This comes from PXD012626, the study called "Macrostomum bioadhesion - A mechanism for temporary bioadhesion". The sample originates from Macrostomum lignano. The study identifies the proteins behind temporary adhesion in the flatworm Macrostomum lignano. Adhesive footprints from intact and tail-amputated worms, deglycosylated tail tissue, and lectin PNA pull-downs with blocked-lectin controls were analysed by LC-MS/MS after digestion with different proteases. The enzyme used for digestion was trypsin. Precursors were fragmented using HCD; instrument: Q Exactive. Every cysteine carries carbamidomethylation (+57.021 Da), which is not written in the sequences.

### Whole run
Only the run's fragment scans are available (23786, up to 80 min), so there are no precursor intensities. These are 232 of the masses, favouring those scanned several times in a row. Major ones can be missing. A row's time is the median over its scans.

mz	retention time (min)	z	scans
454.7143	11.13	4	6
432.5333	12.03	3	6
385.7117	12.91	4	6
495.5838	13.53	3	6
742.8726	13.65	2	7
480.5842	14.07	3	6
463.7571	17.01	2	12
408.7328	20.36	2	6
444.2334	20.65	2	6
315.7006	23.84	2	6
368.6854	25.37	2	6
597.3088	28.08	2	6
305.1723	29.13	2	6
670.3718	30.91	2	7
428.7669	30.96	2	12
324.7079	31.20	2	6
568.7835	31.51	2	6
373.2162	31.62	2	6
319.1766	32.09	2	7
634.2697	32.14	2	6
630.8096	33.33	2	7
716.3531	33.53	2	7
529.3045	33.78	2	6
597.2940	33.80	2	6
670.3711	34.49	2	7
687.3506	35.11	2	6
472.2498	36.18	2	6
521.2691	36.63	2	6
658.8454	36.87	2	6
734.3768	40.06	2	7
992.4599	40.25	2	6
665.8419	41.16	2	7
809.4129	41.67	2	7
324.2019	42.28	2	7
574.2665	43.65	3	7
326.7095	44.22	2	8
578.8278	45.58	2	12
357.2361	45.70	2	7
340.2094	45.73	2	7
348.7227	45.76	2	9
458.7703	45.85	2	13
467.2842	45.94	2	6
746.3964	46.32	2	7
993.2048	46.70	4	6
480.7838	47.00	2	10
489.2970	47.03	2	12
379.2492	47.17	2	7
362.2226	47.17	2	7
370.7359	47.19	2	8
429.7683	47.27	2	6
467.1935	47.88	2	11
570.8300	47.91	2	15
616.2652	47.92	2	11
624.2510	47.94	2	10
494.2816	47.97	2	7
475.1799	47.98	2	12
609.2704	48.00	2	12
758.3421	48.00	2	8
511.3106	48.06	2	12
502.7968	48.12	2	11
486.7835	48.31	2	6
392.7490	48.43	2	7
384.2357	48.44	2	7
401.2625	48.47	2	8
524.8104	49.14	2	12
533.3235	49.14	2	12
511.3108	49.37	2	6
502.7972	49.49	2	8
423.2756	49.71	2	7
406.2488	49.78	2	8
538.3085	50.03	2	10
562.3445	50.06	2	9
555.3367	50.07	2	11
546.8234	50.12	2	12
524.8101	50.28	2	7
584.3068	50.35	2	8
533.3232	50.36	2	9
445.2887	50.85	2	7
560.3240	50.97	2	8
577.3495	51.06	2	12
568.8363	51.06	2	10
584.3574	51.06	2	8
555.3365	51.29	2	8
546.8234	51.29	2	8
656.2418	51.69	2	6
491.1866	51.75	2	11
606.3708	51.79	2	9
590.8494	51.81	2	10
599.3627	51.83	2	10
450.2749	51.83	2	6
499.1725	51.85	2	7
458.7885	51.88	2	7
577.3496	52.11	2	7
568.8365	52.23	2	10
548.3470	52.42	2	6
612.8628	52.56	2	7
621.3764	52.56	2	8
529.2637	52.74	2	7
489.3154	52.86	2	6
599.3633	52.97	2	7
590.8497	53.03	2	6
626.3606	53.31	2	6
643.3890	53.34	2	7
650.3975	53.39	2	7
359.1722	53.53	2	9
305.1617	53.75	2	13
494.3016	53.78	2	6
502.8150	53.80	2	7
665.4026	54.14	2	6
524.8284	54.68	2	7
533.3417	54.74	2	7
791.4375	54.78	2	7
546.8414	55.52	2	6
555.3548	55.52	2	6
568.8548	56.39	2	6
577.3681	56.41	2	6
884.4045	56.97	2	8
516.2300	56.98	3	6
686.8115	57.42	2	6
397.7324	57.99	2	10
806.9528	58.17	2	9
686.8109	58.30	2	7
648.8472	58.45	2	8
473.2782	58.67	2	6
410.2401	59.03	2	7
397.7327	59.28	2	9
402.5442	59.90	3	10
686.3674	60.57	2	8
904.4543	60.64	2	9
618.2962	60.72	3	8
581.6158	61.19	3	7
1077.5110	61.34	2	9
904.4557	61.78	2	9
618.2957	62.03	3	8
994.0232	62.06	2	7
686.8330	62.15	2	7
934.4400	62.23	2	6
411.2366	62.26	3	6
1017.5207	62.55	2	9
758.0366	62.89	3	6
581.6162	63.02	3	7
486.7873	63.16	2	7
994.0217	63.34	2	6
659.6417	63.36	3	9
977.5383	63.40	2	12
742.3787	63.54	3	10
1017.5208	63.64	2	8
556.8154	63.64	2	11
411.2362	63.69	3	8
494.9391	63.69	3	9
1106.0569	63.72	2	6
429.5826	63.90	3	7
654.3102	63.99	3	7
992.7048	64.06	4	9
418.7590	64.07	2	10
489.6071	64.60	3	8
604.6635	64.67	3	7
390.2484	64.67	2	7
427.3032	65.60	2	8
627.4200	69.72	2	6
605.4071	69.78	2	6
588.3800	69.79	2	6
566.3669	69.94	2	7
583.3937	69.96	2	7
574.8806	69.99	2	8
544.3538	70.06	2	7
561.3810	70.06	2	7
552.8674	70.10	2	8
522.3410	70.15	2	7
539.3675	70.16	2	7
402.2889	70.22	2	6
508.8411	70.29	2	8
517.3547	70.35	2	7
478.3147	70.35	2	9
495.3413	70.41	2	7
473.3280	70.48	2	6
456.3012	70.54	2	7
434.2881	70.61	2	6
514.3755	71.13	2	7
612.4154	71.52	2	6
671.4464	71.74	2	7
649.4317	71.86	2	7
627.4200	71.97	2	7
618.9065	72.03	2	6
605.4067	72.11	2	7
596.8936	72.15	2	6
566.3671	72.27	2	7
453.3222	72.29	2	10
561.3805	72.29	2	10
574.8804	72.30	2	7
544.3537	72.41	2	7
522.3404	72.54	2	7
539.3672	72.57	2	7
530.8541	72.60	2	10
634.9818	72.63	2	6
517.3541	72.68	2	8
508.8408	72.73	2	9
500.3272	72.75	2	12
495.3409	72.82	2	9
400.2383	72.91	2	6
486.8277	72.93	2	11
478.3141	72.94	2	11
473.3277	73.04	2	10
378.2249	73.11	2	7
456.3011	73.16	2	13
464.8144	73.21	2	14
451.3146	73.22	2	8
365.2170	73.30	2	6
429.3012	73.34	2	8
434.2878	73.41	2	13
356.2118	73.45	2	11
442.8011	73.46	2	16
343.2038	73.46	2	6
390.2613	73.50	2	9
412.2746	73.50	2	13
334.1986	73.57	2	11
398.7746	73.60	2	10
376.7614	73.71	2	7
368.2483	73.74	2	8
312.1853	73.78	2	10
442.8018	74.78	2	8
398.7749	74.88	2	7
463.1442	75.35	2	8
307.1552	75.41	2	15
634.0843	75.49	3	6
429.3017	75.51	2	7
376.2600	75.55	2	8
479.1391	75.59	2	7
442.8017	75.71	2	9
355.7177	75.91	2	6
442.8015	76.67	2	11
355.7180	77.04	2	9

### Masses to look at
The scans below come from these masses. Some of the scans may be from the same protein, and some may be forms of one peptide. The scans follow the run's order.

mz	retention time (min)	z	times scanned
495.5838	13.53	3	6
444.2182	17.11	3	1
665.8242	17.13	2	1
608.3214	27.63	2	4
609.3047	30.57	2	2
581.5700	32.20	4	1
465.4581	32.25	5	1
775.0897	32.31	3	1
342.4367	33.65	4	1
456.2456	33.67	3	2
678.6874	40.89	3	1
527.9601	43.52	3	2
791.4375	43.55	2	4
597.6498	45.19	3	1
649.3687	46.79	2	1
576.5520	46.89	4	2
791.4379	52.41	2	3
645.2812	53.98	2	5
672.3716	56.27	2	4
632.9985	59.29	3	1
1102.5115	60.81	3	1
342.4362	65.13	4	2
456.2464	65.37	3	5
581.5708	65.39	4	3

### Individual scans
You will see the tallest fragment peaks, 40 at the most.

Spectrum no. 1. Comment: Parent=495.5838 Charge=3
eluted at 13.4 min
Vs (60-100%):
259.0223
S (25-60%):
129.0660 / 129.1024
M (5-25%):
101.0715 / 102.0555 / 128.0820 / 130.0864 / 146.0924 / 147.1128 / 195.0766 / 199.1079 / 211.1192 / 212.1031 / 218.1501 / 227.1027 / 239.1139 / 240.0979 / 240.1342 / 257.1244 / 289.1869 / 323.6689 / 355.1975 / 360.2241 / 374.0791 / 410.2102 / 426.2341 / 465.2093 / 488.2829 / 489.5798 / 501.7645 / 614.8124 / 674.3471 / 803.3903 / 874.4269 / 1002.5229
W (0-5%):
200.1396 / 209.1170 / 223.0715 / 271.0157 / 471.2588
Rank 1: QQLNASADDQPVAK
Posterior probability: 60%
Fragment assignments: 147.1128 [y1], 218.1501 [y2], 614.8124 [y12(2+)], 410.2102 [y12(3+)], 257.1244 [b2], 129.1024 [y1-H2O], 130.0864 [y1-NH3], 200.1396 [y2-H2O], 239.1139 [b2-H2O], 240.0979 [b2-NH3], 101.0715 [a1], 489.5798 [prec-H2O(3+)]

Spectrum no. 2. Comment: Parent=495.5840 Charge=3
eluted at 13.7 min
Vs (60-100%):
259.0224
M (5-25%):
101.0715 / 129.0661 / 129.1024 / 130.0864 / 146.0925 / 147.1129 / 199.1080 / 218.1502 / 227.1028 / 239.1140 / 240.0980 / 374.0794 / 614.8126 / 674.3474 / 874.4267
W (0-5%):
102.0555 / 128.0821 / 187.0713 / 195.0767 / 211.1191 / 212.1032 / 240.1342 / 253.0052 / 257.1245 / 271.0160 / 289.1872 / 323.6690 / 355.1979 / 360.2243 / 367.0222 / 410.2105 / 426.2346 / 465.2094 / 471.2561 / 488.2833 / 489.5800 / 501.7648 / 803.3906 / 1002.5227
Rank 1: QQLNASADDQPVAK
Posterior probability: 60%
Fragment assignments: 147.1129 [y1], 218.1502 [y2], 614.8126 [y12(2+)], 410.2105 [y12(3+)], 257.1245 [b2], 129.1024 [y1-H2O], 130.0864 [y1-NH3], 239.1140 [b2-H2O], 240.0980 [b2-NH3], 101.0715 [a1], 489.5800 [prec-H2O(3+)]

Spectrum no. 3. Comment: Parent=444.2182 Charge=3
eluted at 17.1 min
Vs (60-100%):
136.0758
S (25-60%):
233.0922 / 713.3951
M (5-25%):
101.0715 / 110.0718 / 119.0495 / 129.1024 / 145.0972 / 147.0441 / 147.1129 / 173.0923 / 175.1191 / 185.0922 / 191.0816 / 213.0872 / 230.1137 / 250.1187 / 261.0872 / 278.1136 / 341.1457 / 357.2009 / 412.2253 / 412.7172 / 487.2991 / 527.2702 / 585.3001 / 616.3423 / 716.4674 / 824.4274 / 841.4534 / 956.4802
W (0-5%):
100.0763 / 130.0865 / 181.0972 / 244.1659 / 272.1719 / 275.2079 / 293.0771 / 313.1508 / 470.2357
Rank 1: YNPDQPESRPK
Posterior probability: 99%
Fragment assignments: 147.1129 [y1], 244.1659 [y2], 487.2991 [y4], 616.3423 [y5], 713.3951 [y6], 357.2009 [y6(2+)], 841.4534 [y7], 956.4802 [y8], 527.2702 [y9(2+)], 278.1136 [b2], 129.1024 [y1-H2O], 130.0865 [y1-NH3], 824.4274 [y7-NH3], 412.2253 [y7-H2O(2+)], 412.7172 [y7-NH3(2+)], 470.2357 [y8-NH3(2+)], 261.0872 [b2-NH3], 250.1187 [a2], 185.0922 [internal PD-CO], 213.0872 [internal PD], 341.1457 [internal PDQ], 101.0715 [imm Q], 136.0758 [imm Y]

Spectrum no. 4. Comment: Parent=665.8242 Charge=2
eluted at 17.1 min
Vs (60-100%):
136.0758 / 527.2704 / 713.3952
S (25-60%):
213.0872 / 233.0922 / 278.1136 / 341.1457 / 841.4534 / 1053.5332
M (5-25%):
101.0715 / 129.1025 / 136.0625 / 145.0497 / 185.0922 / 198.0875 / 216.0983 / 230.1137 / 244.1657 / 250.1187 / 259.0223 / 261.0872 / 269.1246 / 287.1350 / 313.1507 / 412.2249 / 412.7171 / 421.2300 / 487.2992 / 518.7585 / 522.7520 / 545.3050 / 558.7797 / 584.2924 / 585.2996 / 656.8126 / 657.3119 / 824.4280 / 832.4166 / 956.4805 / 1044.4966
Same neutral mass as scan 3, at another charge and at about the same time. Shared peaks include that scan's b2, y2, y4, y6, y7, y8 and y9(2+).
Rank 1: YNPDQPESRPK
Posterior probability: 99%
Fragment assignments: 244.1657 [y2], 487.2992 [y4], 713.3952 [y6], 841.4534 [y7], 421.2300 [y7(2+)], 956.4805 [y8], 1053.5332 [y9], 527.2704 [y9(2+)], 584.2924 [y10(2+)], 278.1136 [b2], 129.1025 [y1-H2O], 824.4280 [y7-NH3], 412.2249 [y7-H2O(2+)], 412.7171 [y7-NH3(2+)], 518.7585 [y9-NH3(2+)], 261.0872 [b2-NH3], 250.1187 [a2], 656.8126 [prec-H2O(2+)], 657.3119 [prec-NH3(2+)], 185.0922 [internal PD-CO], 213.0872 [internal PD], 341.1457 [internal PDQ], 101.0715 [imm Q], 136.0758 [imm Y]

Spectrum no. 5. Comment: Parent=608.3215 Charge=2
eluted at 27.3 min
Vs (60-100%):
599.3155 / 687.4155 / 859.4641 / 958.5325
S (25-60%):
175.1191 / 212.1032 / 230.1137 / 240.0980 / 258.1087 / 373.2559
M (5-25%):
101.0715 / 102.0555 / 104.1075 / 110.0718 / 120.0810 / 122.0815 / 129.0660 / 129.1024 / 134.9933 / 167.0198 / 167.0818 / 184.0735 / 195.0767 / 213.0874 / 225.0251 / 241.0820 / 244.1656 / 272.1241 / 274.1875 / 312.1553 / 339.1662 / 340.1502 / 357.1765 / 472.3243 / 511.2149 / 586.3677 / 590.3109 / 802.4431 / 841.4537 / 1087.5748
Rank 1: QEVGDTNVVVR
Posterior probability: 99%
Fragment assignments: 175.1191 [y1], 274.1875 [y2], 373.2559 [y3], 472.3243 [y4], 586.3677 [y5], 687.4155 [y6], 802.4431 [y7], 859.4641 [y8], 958.5325 [y9], 1087.5748 [y10], 258.1087 [b2], 357.1765 [b3], 841.4537 [y8-H2O], 240.0980 [b2-H2O], 241.0820 [b2-NH3], 339.1662 [b3-H2O], 340.1502 [b3-NH3], 511.2149 [b5-H2O], 101.0715 [a1], 230.1137 [a2], 599.3155 [prec-H2O(2+)], 272.1241 [internal VGD], 102.0555 [imm E]

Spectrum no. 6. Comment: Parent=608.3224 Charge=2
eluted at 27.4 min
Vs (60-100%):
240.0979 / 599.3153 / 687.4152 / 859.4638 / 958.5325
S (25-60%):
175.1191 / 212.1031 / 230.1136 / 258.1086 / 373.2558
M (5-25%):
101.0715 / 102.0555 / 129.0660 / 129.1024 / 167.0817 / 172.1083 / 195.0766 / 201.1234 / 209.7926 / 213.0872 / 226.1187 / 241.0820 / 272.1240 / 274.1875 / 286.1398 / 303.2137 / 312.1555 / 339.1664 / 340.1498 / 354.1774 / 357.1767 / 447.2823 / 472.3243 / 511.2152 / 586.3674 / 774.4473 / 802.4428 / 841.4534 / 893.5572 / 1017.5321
The same precursor as scan 5 and at about the same time. Recurring here: that scan's y2, y3, y4, y5, y6, y7, y8 and y9.
Rank 1: QEVGDTNVVVR
Posterior probability: 99%
Fragment assignments: 175.1191 [y1], 274.1875 [y2], 373.2558 [y3], 472.3243 [y4], 586.3674 [y5], 687.4152 [y6], 802.4428 [y7], 859.4638 [y8], 958.5325 [y9], 258.1086 [b2], 357.1767 [b3], 841.4534 [y8-H2O], 240.0979 [b2-H2O], 241.0820 [b2-NH3], 339.1664 [b3-H2O], 340.1498 [b3-NH3], 511.2152 [b5-H2O], 101.0715 [a1], 230.1136 [a2], 599.3153 [prec-H2O(2+)], 272.1240 [internal VGD], 286.1398 [internal EVG], 102.0555 [imm E]

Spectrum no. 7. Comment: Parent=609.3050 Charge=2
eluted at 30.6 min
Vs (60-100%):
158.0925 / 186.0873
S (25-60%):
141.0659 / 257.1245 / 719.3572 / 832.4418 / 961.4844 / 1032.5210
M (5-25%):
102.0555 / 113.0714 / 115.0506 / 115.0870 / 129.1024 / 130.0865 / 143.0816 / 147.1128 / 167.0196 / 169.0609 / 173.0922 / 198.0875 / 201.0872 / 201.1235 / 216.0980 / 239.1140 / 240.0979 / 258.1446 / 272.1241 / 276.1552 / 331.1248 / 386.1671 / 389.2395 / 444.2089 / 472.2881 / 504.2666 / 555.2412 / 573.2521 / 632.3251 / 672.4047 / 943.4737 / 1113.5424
Rank 1: NAAELSQDLEK
Posterior probability: 99%
Fragment assignments: 147.1128 [y1], 276.1552 [y2], 389.2395 [y3], 504.2666 [y4], 632.3251 [y5], 719.3572 [y6], 832.4418 [y7], 961.4844 [y8], 1032.5210 [y9], 186.0873 [b2], 257.1245 [b3], 386.1671 [b4], 129.1024 [y1-H2O], 130.0865 [y1-NH3], 258.1446 [y2-H2O], 943.4737 [y8-H2O], 169.0609 [b2-NH3], 239.1140 [b3-H2O], 240.0979 [b3-NH3], 158.0925 [a2], 115.0870 [internal AA-CO], 143.0816 [internal AA], 173.0922 [internal AE-CO], 198.0875 [internal SQ-H2O], 201.0872 [internal AE], 201.1235 [internal LS], 216.0980 [internal SQ], 272.1241 [internal AAE], 331.1248 [internal SQD], 444.2089 [internal LSQD], 102.0555 [imm E]

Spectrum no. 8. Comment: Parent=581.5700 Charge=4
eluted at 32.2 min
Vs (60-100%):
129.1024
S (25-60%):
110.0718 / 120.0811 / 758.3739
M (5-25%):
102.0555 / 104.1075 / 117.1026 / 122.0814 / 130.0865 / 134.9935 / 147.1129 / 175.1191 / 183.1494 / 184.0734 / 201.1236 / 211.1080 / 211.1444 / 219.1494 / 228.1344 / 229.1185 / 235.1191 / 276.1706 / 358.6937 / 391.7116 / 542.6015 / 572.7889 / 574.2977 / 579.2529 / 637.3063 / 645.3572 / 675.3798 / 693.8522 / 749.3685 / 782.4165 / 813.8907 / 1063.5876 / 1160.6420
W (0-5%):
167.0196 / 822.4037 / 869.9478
Rank 1: VFKPLPHTNEPPALHGIQAEK
Posterior probability: 90%
Fragment assignments: 147.1129 [y1], 645.3572 [y6], 782.4165 [y7], 391.7116 [y7(2+)], 1063.5876 [y10], 1160.6420 [y11], 869.9478 [y16(2+)], 129.1024 [y1-H2O], 130.0865 [y1-NH3], 693.8522 [y13-NH3(2+)], 228.1344 [b4-NH3(2+)], 219.1494 [a2], 579.2529 [internal PHTNE], 102.0555 [imm E], 110.0718 [imm H], 120.0811 [imm F]

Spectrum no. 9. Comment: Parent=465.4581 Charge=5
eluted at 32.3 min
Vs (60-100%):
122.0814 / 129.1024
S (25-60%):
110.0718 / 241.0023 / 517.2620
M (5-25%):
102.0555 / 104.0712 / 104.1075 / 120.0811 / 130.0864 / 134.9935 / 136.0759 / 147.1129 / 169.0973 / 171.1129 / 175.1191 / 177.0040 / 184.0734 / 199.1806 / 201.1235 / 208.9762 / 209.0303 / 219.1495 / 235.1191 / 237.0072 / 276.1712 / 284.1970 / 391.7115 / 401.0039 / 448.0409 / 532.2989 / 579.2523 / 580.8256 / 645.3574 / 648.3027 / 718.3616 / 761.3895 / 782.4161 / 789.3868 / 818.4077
Same neutral mass as scan 8, in a different charge state and at about the same time. Shared peaks include that scan's y1, y6, y7 and y7(2+).
Rank 1: VFKPLPHTNEPPALHGIQAEK
Posterior probability: 90%
Fragment assignments: 147.1129 [y1], 645.3574 [y6], 782.4161 [y7], 391.7115 [y7(2+)], 532.2989 [y10(2+)], 580.8256 [y11(2+)], 129.1024 [y1-H2O], 130.0864 [y1-NH3], 219.1495 [a2], 579.2523 [internal PHTNE], 102.0555 [imm E], 110.0718 [imm H], 120.0811 [imm F]

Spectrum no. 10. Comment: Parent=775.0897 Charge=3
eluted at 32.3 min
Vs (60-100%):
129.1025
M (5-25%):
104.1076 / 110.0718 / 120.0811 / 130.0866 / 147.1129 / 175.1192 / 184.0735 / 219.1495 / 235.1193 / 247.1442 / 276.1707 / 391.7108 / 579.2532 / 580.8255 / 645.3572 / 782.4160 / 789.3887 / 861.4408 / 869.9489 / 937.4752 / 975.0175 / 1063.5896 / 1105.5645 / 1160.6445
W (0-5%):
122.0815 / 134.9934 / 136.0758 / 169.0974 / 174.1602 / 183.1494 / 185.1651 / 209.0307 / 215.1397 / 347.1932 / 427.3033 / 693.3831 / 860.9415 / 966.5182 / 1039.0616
The same neutral mass as scan 8, at another charge and at about the same time. Shared peaks include scan 8's y1, y6, y7, y7(2+), y10, y11 and y16(2+).
Rank 1: VFKPLPHTNEPPALHGIQAEK
Posterior probability: 99%
Fragment assignments: 147.1129 [y1], 347.1932 [y3], 645.3572 [y6], 782.4160 [y7], 391.7108 [y7(2+)], 1063.5896 [y10], 1160.6445 [y11], 580.8255 [y11(2+)], 869.9489 [y16(2+)], 975.0175 [y18(2+)], 1039.0616 [y19(2+)], 247.1442 [b2], 129.1025 [y1-H2O], 130.0866 [y1-NH3], 860.9415 [y16-H2O(2+)], 861.4408 [y16-NH3(2+)], 219.1495 [a2], 169.0974 [internal PA], 235.1193 [internal PH], 276.1707 [internal FK], 579.2532 [internal PHTNE], 110.0718 [imm H], 120.0811 [imm F]

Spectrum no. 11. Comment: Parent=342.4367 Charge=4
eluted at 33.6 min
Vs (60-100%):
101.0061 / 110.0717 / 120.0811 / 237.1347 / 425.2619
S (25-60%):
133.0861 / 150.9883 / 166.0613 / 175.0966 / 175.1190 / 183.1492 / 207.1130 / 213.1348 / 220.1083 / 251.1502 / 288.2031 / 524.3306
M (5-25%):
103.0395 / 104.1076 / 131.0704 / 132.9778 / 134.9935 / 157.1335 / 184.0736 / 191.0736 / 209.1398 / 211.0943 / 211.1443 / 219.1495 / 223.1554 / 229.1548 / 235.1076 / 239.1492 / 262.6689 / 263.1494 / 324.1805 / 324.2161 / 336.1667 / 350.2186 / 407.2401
Rank 1: VHIGSDSFVHIR
Posterior probability: 99%
Fragment assignments: 175.1190 [y1], 288.2031 [y2], 425.2619 [y3], 213.1348 [y3(2+)], 524.3306 [y4], 262.6689 [y4(2+)], 237.1347 [b2], 350.2186 [b3], 407.2401 [b4], 209.1398 [a2], 207.1130 [internal SF-CO], 223.1554 [internal HI-CO], 235.1076 [internal SF], 251.1502 [internal HI], 110.0717 [imm H], 120.0811 [imm F]

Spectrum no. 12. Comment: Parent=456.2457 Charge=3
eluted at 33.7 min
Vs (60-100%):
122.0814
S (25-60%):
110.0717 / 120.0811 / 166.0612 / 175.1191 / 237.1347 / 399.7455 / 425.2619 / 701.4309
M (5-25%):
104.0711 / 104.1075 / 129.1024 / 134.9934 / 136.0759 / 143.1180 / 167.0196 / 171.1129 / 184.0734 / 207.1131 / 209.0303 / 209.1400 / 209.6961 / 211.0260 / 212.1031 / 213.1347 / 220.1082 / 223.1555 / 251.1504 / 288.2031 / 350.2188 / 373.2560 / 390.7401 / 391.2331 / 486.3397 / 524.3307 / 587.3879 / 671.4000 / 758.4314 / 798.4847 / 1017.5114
The same neutral mass as scan 11, in a different charge state and at about the same time. Recurring here: scan 11's b2, b3, y1, y2, y3, y3(2+) and y4.
Rank 1: VHIGSDSFVHIR
Posterior probability: 99%
Fragment assignments: 175.1191 [y1], 288.2031 [y2], 425.2619 [y3], 213.1347 [y3(2+)], 524.3307 [y4], 671.4000 [y5], 758.4314 [y6], 1017.5114 [y9], 237.1347 [b2], 350.2188 [b3], 209.1400 [a2], 143.1180 [internal IG-CO], 171.1129 [internal IG], 223.1555 [internal HI-CO], 251.1504 [internal HI], 110.0717 [imm H], 120.0811 [imm F]

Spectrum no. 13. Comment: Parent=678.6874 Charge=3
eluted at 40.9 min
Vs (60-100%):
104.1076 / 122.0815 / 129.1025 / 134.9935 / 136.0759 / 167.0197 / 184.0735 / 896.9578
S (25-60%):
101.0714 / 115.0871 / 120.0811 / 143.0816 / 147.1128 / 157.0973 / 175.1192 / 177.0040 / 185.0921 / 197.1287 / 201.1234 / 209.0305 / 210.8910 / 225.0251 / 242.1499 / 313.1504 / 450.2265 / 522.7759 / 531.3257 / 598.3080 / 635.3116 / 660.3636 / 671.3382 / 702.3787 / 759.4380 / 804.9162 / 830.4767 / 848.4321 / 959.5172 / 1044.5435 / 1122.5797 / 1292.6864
Rank 1: AAVPSGASTGIYEAVELRDK
Posterior probability: 99%
Fragment assignments: 147.1128 [y1], 531.3257 [y4], 660.3636 [y5], 759.4380 [y6], 830.4767 [y7], 959.5172 [y8], 1122.5797 [y9], 1292.6864 [y11], 804.9162 [y15(2+)], 848.4321 [y16(2+)], 896.9578 [y17(2+)], 598.3080 [y17(3+)], 143.0816 [b2], 242.1499 [b3], 129.1025 [y1-H2O], 115.0871 [a2], 313.1504 [internal PSGA], 136.0759 [imm Y]

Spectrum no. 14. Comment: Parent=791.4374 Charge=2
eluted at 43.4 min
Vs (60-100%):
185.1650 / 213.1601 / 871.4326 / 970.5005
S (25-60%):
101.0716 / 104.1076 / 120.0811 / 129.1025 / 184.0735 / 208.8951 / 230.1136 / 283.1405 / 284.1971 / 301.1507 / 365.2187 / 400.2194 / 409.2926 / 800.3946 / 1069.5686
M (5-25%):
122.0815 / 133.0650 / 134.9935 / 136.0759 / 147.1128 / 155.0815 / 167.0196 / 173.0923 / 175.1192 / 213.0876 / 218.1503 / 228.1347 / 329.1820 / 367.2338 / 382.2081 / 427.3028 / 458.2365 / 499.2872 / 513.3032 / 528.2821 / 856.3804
Rank 1: LVATQVVAGTNYFAK
Posterior probability: 99%
Fragment assignments: 147.1128 [y1], 218.1503 [y2], 365.2187 [y3], 528.2821 [y4], 800.3946 [y7], 871.4326 [y8], 970.5005 [y9], 1069.5686 [y10], 213.1601 [b2], 284.1971 [b3], 513.3032 [b5], 129.1025 [y1-H2O], 367.2338 [b4-H2O], 185.1650 [a2], 155.0815 [internal AT-H2O], 173.0923 [internal AT], 228.1347 [internal QV], 230.1136 [internal TQ], 283.1405 [internal ATQ-H2O], 301.1507 [internal ATQ], 329.1820 [internal TQV], 400.2194 [internal VATQ], 101.0716 [imm Q], 120.0811 [imm F], 136.0759 [imm Y]

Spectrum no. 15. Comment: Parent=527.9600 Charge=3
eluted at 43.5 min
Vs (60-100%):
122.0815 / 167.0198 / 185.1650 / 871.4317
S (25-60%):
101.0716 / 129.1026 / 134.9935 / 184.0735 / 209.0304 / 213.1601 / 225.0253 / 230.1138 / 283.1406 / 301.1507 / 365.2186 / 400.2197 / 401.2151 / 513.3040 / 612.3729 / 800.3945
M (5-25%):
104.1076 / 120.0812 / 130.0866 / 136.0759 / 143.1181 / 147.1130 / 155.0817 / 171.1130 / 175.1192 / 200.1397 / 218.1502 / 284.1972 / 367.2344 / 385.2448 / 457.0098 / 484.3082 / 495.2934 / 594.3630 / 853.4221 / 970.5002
Same neutral mass as scan 14, in a different charge state and at about the same time. Shared peaks include that scan's b3, b5, y1, y2, y3, y7, y8 and y9.
Rank 1: LVATQVVAGTNYFAK
Posterior probability: 99%
Fragment assignments: 147.1130 [y1], 218.1502 [y2], 365.2186 [y3], 800.3945 [y7], 871.4317 [y8], 970.5002 [y9], 213.1601 [b2], 284.1972 [b3], 385.2448 [b4], 513.3040 [b5], 612.3729 [b6], 129.1026 [y1-H2O], 130.0866 [y1-NH3], 200.1397 [y2-H2O], 853.4221 [y8-H2O], 367.2344 [b4-H2O], 495.2934 [b5-H2O], 594.3630 [b6-H2O], 185.1650 [a2], 143.1181 [internal VA-CO], 171.1130 [internal VA], 230.1138 [internal TQ], 283.1406 [internal ATQ-H2O], 301.1507 [internal ATQ], 400.2197 [internal VATQ], 101.0716 [imm Q], 120.0812 [imm F], 136.0759 [imm Y]

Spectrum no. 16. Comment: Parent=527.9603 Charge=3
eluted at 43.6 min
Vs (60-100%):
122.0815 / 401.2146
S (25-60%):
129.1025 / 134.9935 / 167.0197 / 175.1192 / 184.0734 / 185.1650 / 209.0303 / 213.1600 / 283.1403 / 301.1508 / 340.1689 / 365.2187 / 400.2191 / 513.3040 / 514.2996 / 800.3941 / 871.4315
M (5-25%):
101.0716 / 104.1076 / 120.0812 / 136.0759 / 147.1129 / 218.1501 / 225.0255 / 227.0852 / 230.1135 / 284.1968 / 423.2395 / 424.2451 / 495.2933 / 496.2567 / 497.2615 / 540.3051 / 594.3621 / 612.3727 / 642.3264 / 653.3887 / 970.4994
Same precursor as scan 15 and at about the same time. Recurring here: that scan's b5, b6, y1, y2, y3, y7, y8 and y9.
Rank 1: LVATQVVAGTNYFAK
Posterior probability: 99%
Fragment assignments: 147.1129 [y1], 218.1501 [y2], 365.2187 [y3], 642.3264 [y5], 800.3941 [y7], 871.4315 [y8], 970.4994 [y9], 213.1600 [b2], 284.1968 [b3], 513.3040 [b5], 612.3727 [b6], 129.1025 [y1-H2O], 495.2933 [b5-H2O], 594.3621 [b6-H2O], 185.1650 [a2], 230.1135 [internal AGT], 283.1403 [internal ATQ-H2O], 301.1508 [internal ATQ], 400.2191 [internal VATQ], 101.0716 [imm Q], 120.0812 [imm F], 136.0759 [imm Y]

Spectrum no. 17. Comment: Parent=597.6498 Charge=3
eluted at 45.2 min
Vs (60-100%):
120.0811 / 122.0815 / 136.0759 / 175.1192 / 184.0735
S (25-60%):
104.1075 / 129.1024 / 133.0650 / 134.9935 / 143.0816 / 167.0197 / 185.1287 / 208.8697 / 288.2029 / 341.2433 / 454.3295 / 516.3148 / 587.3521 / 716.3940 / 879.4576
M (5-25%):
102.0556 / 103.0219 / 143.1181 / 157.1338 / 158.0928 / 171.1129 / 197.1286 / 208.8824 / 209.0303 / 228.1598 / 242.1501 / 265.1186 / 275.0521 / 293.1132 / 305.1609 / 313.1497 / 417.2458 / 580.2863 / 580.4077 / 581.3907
Relative to scan 13, this peptide measures about 243.11 Da lighter. Recurring here: that scan's b2 and b3. Moved by the same mass: that scan's y5 to 417.2458 (y3 here), y6 to 516.3148 (y4 here), y7 to 587.3521 (y5 here), y8 to 716.3940 (y6 here), y9 to 879.4576 (y7 here).
Rank 1: AAVPSGASTGIYEAVELR
Posterior probability: 99%
Fragment assignments: 175.1192 [y1], 288.2029 [y2], 417.2458 [y3], 516.3148 [y4], 587.3521 [y5], 716.3940 [y6], 879.4576 [y7], 143.0816 [b2], 242.1501 [b3], 158.0928 [y1-NH3], 313.1497 [internal PSGA], 102.0556 [imm E], 136.0759 [imm Y]

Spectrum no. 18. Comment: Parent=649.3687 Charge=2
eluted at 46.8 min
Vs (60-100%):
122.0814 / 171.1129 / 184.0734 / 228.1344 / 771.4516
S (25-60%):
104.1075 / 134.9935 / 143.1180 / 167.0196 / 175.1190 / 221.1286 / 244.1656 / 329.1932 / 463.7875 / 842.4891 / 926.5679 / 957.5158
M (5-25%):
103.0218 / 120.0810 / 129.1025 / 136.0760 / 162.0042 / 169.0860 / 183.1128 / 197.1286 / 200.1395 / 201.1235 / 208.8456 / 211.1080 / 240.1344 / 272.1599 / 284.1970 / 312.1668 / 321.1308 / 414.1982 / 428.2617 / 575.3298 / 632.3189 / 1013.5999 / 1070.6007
Rank 1: LNIDAPVFVPGR
Posterior probability: 99%
Fragment assignments: 175.1190 [y1], 329.1932 [y3], 428.2617 [y4], 575.3298 [y5], 771.4516 [y7], 842.4891 [y8], 957.5158 [y9], 1070.6007 [y10], 228.1344 [b2], 312.1668 [y3-NH3], 211.1080 [b2-NH3], 200.1395 [a2], 414.1982 [internal NIDA], 120.0810 [imm F]

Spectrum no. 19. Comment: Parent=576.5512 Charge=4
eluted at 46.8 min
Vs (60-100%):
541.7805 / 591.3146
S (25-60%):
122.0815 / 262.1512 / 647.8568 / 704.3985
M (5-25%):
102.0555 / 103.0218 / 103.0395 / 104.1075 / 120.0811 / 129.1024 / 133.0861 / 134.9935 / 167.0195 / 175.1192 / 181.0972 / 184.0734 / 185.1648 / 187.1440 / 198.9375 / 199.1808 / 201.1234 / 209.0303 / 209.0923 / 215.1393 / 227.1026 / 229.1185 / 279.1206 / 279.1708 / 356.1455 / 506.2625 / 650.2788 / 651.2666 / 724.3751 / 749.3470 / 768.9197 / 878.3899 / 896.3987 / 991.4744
Rank 1: QPSPEEVELLVAMRPHVESR
Posterior probability: 90%
Fragment assignments: 175.1192 [y1], 262.1512 [y2], 724.3751 [y6], 506.2625 [y8(2+)], 541.7805 [y9(2+)], 591.3146 [y10(2+)], 647.8568 [y11(2+)], 704.3985 [y12(2+)], 768.9197 [y13(2+)], 896.3987 [b8], 209.0923 [b2-NH3], 650.2788 [b6-H2O], 651.2666 [b6-NH3], 749.3470 [b7-H2O], 878.3899 [b8-H2O], 991.4744 [b9-H2O], 201.1234 [internal EV-CO], 227.1026 [internal PE], 229.1185 [internal EV], 356.1455 [internal PEE], 102.0555 [imm E]

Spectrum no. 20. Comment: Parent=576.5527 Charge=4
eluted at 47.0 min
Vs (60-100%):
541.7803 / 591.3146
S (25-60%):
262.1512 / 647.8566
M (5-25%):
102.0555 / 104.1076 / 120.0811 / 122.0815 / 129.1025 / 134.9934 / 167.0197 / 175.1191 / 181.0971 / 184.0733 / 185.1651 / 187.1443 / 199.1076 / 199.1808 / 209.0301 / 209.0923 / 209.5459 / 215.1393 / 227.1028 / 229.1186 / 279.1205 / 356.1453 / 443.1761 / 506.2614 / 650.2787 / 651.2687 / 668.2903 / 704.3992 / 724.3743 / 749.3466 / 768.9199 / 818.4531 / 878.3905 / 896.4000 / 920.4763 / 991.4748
Same precursor as scan 19 and at about the same time. The peaks in common include scan 19's y2, y6, y8(2+), y9(2+), y10(2+), y11(2+), y12(2+) and y13(2+).
Rank 1: QPSPEEVELLVAMRPHVESR
Posterior probability: 99%
Fragment assignments: 175.1191 [y1], 262.1512 [y2], 724.3743 [y6], 506.2614 [y8(2+)], 541.7803 [y9(2+)], 591.3146 [y10(2+)], 647.8566 [y11(2+)], 704.3992 [y12(2+)], 768.9199 [y13(2+)], 818.4531 [y14(2+)], 668.2903 [b6], 896.4000 [b8], 209.0923 [b2-NH3], 650.2787 [b6-H2O], 651.2687 [b6-NH3], 749.3466 [b7-H2O], 878.3905 [b8-H2O], 991.4748 [b9-H2O], 199.1076 [internal PE-CO], 227.1028 [internal PE], 229.1186 [internal EV], 356.1453 [internal PEE], 443.1761 [internal SPEE], 102.0555 [imm E]

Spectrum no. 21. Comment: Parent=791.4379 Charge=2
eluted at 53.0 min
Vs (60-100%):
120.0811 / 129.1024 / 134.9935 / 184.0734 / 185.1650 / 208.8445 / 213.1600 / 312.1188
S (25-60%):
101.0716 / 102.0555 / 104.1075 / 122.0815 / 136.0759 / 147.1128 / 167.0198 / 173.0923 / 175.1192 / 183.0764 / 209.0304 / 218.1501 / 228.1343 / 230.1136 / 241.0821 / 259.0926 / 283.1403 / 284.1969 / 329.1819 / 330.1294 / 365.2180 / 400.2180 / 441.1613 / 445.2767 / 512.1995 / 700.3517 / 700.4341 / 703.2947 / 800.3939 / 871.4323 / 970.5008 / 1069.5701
The same precursor as scan 14, but 10 min later. Shared peaks include that scan's b3, y1, y2, y3, y7, y8, y9 and y10.
Rank 1: LVATQVVAGTNYFAK
Posterior probability: 99%
Fragment assignments: 147.1128 [y1], 218.1501 [y2], 365.2180 [y3], 800.3939 [y7], 871.4323 [y8], 970.5008 [y9], 1069.5701 [y10], 213.1600 [b2], 284.1969 [b3], 129.1024 [y1-H2O], 185.1650 [a2], 228.1343 [internal VAG], 230.1136 [internal AGT], 329.1819 [internal TQV], 400.2180 [internal VATQ], 101.0716 [imm Q], 120.0811 [imm F], 136.0759 [imm Y]

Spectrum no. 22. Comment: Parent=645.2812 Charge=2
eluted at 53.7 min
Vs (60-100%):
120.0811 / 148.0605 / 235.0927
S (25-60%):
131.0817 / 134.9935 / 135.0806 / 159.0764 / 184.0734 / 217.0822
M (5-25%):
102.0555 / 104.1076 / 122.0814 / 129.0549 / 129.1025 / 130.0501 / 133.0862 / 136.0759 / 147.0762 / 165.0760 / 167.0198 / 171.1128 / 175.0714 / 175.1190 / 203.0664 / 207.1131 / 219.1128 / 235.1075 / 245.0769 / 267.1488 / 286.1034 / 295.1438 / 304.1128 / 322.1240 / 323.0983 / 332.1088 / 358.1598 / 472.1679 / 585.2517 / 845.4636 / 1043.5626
Rank 1: SASDELAFFSSE
Posterior probability: 90%
Fragment assignments: 148.0605 [y1], 235.0927 [y2], 322.1240 [y3], 159.0764 [b2], 130.0501 [y1-H2O], 217.0822 [y2-H2O], 304.1128 [y3-H2O], 472.1679 [b5-H2O], 585.2517 [b6-H2O], 131.0817 [a2], 147.0762 [internal SS-CO], 175.0714 [internal SS], 203.0664 [internal SD], 207.1131 [internal FS-CO], 219.1128 [internal AF], 235.1075 [internal FS], 245.0769 [internal DE], 267.1488 [internal FF-CO], 295.1438 [internal FF], 332.1088 [internal SDE], 358.1598 [internal DEL], 102.0555 [imm E], 120.0811 [imm F]

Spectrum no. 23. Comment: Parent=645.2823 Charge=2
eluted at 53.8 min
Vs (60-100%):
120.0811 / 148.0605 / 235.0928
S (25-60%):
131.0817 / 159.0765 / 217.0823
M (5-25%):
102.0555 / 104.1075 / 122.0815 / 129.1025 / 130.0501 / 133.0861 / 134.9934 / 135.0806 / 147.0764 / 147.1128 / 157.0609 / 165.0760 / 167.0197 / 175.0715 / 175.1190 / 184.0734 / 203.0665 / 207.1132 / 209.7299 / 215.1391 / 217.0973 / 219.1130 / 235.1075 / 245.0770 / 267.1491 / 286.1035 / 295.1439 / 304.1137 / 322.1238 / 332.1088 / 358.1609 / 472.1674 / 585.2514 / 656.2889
Same precursor as scan 22 and at about the same time. Shared peaks include scan 22's b2, y1, y2 and y3.
Rank 1: SASDELAFFSSE
Posterior probability: 90%
Fragment assignments: 148.0605 [y1], 235.0928 [y2], 322.1238 [y3], 159.0765 [b2], 130.0501 [y1-H2O], 217.0823 [y2-H2O], 304.1137 [y3-H2O], 472.1674 [b5-H2O], 585.2514 [b6-H2O], 656.2889 [b7-H2O], 131.0817 [a2], 147.0764 [internal SS-CO], 157.0609 [internal SS-H2O], 175.0715 [internal SS], 203.0665 [internal SD], 207.1132 [internal FS-CO], 217.0973 [internal FS-H2O], 219.1130 [internal AF], 235.1075 [internal FS], 245.0770 [internal DE], 267.1491 [internal FF-CO], 295.1439 [internal FF], 332.1088 [internal SDE], 358.1609 [internal DEL], 102.0555 [imm E], 120.0811 [imm F]

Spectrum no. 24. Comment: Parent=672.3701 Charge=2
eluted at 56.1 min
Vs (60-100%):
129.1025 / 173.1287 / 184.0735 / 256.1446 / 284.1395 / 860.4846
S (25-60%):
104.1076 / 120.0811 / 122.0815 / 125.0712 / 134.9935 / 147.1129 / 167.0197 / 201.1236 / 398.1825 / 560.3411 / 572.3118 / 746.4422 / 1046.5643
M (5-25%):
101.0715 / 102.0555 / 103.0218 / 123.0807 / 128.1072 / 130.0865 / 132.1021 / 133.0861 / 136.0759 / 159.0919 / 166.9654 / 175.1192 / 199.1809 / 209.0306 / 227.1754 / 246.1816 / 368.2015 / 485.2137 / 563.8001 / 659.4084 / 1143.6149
Rank 1: unknown

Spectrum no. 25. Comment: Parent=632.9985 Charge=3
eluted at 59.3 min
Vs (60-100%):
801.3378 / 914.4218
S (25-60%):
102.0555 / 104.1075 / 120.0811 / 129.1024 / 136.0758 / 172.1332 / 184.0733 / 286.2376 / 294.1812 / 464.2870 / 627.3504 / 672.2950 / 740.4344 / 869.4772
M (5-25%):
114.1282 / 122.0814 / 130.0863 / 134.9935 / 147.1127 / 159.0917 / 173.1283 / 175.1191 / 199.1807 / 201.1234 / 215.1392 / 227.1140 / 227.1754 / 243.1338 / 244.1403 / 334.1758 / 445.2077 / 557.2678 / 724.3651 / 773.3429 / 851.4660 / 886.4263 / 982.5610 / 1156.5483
Rank 1: unknown

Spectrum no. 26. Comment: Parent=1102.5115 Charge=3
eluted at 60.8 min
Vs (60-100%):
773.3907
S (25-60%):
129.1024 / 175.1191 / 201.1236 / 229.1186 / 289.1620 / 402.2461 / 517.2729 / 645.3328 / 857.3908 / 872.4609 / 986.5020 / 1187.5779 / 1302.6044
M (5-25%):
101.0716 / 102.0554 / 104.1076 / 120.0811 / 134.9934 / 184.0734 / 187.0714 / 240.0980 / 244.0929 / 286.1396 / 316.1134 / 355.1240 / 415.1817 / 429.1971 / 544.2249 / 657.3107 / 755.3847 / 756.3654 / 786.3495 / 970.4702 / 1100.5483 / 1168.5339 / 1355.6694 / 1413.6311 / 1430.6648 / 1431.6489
Rank 1: no peptide assigned

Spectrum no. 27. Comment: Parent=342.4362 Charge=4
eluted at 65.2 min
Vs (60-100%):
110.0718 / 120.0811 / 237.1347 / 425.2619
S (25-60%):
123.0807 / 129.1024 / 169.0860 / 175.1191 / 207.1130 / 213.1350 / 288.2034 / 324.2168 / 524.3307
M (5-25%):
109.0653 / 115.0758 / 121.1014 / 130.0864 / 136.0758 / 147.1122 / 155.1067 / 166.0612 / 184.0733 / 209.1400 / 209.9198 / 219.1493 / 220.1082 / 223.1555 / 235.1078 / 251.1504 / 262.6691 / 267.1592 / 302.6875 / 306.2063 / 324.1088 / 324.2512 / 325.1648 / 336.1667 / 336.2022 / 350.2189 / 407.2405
Same neutral mass as scan 12, in a different charge state, but 32 min later. Recurring here: scan 12's b2, b3, y1, y2, y3, y3(2+) and y4.
Rank 1: VHIGSDSFVHIR
Posterior probability: 99%
Fragment assignments: 175.1191 [y1], 288.2034 [y2], 425.2619 [y3], 213.1350 [y3(2+)], 524.3307 [y4], 262.6691 [y4(2+)], 336.2022 [y5(2+)], 237.1347 [b2], 350.2189 [b3], 407.2405 [b4], 209.1400 [a2], 207.1130 [internal SF-CO], 223.1555 [internal HI-CO], 235.1078 [internal SF], 251.1504 [internal HI], 110.0718 [imm H], 120.0811 [imm F]

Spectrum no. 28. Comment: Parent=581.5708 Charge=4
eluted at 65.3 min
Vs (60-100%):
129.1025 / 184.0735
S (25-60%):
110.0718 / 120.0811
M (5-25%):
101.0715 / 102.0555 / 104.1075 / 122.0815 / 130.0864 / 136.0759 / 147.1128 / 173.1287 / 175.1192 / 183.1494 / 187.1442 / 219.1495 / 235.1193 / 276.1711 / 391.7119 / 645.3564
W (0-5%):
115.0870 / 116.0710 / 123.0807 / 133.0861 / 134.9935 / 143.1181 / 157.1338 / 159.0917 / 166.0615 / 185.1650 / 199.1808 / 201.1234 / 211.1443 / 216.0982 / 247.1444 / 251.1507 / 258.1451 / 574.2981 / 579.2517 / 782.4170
The same neutral mass as scan 9, in a different charge state, but 33 min later. Shared peaks include scan 9's y1, y6, y7 and y7(2+).
Rank 1: VFKPLPHTNEPPALHGIQAEK
Posterior probability: 60%
Fragment assignments: 147.1128 [y1], 645.3564 [y6], 782.4170 [y7], 391.7119 [y7(2+)], 247.1444 [b2], 129.1025 [y1-H2O], 130.0864 [y1-NH3], 258.1451 [y2-H2O], 219.1495 [a2], 579.2517 [internal PHTNE], 101.0715 [imm Q], 102.0555 [imm E], 110.0718 [imm H], 120.0811 [imm F]

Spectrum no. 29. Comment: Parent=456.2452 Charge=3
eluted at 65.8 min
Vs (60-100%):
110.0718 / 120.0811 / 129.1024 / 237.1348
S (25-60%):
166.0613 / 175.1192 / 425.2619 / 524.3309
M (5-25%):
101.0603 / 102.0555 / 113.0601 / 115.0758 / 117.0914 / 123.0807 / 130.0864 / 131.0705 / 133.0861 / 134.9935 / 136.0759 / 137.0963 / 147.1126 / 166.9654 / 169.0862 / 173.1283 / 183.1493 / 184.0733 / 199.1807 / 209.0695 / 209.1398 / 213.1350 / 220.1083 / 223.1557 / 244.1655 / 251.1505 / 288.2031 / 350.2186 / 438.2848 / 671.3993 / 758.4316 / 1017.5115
The same precursor as scan 12, but 32 min later. Recurring here: that scan's y1, y2, y3, y3(2+), y4, y5, y6 and y9.
Rank 1: VHIGSDSFVHIR
Posterior probability: 99%
Fragment assignments: 175.1192 [y1], 288.2031 [y2], 425.2619 [y3], 213.1350 [y3(2+)], 524.3309 [y4], 671.3993 [y5], 758.4316 [y6], 1017.5115 [y9], 237.1348 [b2], 350.2186 [b3], 209.1398 [a2], 223.1557 [internal HI-CO], 251.1505 [internal HI], 110.0718 [imm H], 120.0811 [imm F]

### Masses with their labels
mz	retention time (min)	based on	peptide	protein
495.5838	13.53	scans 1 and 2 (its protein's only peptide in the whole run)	QQLNASADDQPVAK (uncertain)	Protein NO VEIN C-terminal domain-containing protein (A0A267GPJ2), if the peptide is right (rests on one peptide)
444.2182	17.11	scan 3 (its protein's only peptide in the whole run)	YNPDQPESRPK	Succinate dehydrogenase [ubiquinone] iron-sulfur subunit, mitochondrial (A0A1I8JFW3) (rests on one peptide)
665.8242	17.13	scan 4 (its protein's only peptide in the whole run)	YNPDQPESRPK	Succinate dehydrogenase [ubiquinone] iron-sulfur subunit, mitochondrial (A0A1I8JFW3) (rests on one peptide)
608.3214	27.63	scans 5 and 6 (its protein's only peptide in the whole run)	QEVGDTNVVVR	Protein sleepless (A0A1I8HMI0) (rests on one peptide)
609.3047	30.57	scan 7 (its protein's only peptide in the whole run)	NAAELSQDLEK	Uncharacterized protein (A0A267DLD3) (rests on one peptide)
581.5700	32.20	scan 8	VFKPLPHTNEPPALHGIQAEK	Cystatin domain-containing protein (A0A267E0R7)
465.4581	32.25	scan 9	VFKPLPHTNEPPALHGIQAEK	Cystatin domain-containing protein (A0A267E0R7)
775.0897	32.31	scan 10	VFKPLPHTNEPPALHGIQAEK	Cystatin domain-containing protein (A0A267E0R7)
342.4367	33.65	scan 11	VHIGSDSFVHIR	Cystatin domain-containing protein (A0A267E0R7)
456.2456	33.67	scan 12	VHIGSDSFVHIR	Cystatin domain-containing protein (A0A267E0R7)
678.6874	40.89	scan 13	AAVPSGASTGIYEAVELRDK	Enolase (A0A1I8GJC7)
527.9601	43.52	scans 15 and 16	LVATQVVAGTNYFAK	Cystatin domain-containing protein (A0A267E0R7)
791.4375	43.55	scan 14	LVATQVVAGTNYFAK	Cystatin domain-containing protein (A0A267E0R7)
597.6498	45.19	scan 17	AAVPSGASTGIYEAVELR	Enolase (A0A1I8GJC7)
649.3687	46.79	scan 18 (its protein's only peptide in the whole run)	LNIDAPVFVPGR	Tr-type G domain-containing protein (A0A267EIW0) (rests on one peptide)
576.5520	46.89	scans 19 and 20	QPSPEEVELLVAMRPHVESR	Cystatin domain-containing protein (A0A267E0R7)
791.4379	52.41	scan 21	LVATQVVAGTNYFAK	Cystatin domain-containing protein (A0A267E0R7)
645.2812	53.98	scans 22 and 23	SASDELAFFSSE	Cystatin domain-containing protein (A0A267E0R7)
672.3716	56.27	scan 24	unknown	-
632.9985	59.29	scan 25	unknown	-
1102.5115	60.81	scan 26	unknown	-
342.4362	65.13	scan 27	VHIGSDSFVHIR	Cystatin domain-containing protein (A0A267E0R7)
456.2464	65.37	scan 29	VHIGSDSFVHIR	Cystatin domain-containing protein (A0A267E0R7)
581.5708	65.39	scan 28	VFKPLPHTNEPPALHGIQAEK (uncertain)	Cystatin domain-containing protein (A0A267E0R7), if the peptide is right

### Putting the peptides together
- Scans 8, 9, 10, 11, 12, 14, 15, 16, 19, 20, 21, 22, 23, 27 and 29: 5 peptides of Cystatin domain-containing protein (BOX15_Mlig014280g2, A0A267E0R7). These scans cover residues 18-37 and 49-108 of its 108 residues. Scan 28 may belong here too.
- Scans 13 and 17: 2 peptides of Enolase (A0A1I8GJC7). These scans cover residues 33-52 of its 433 residues.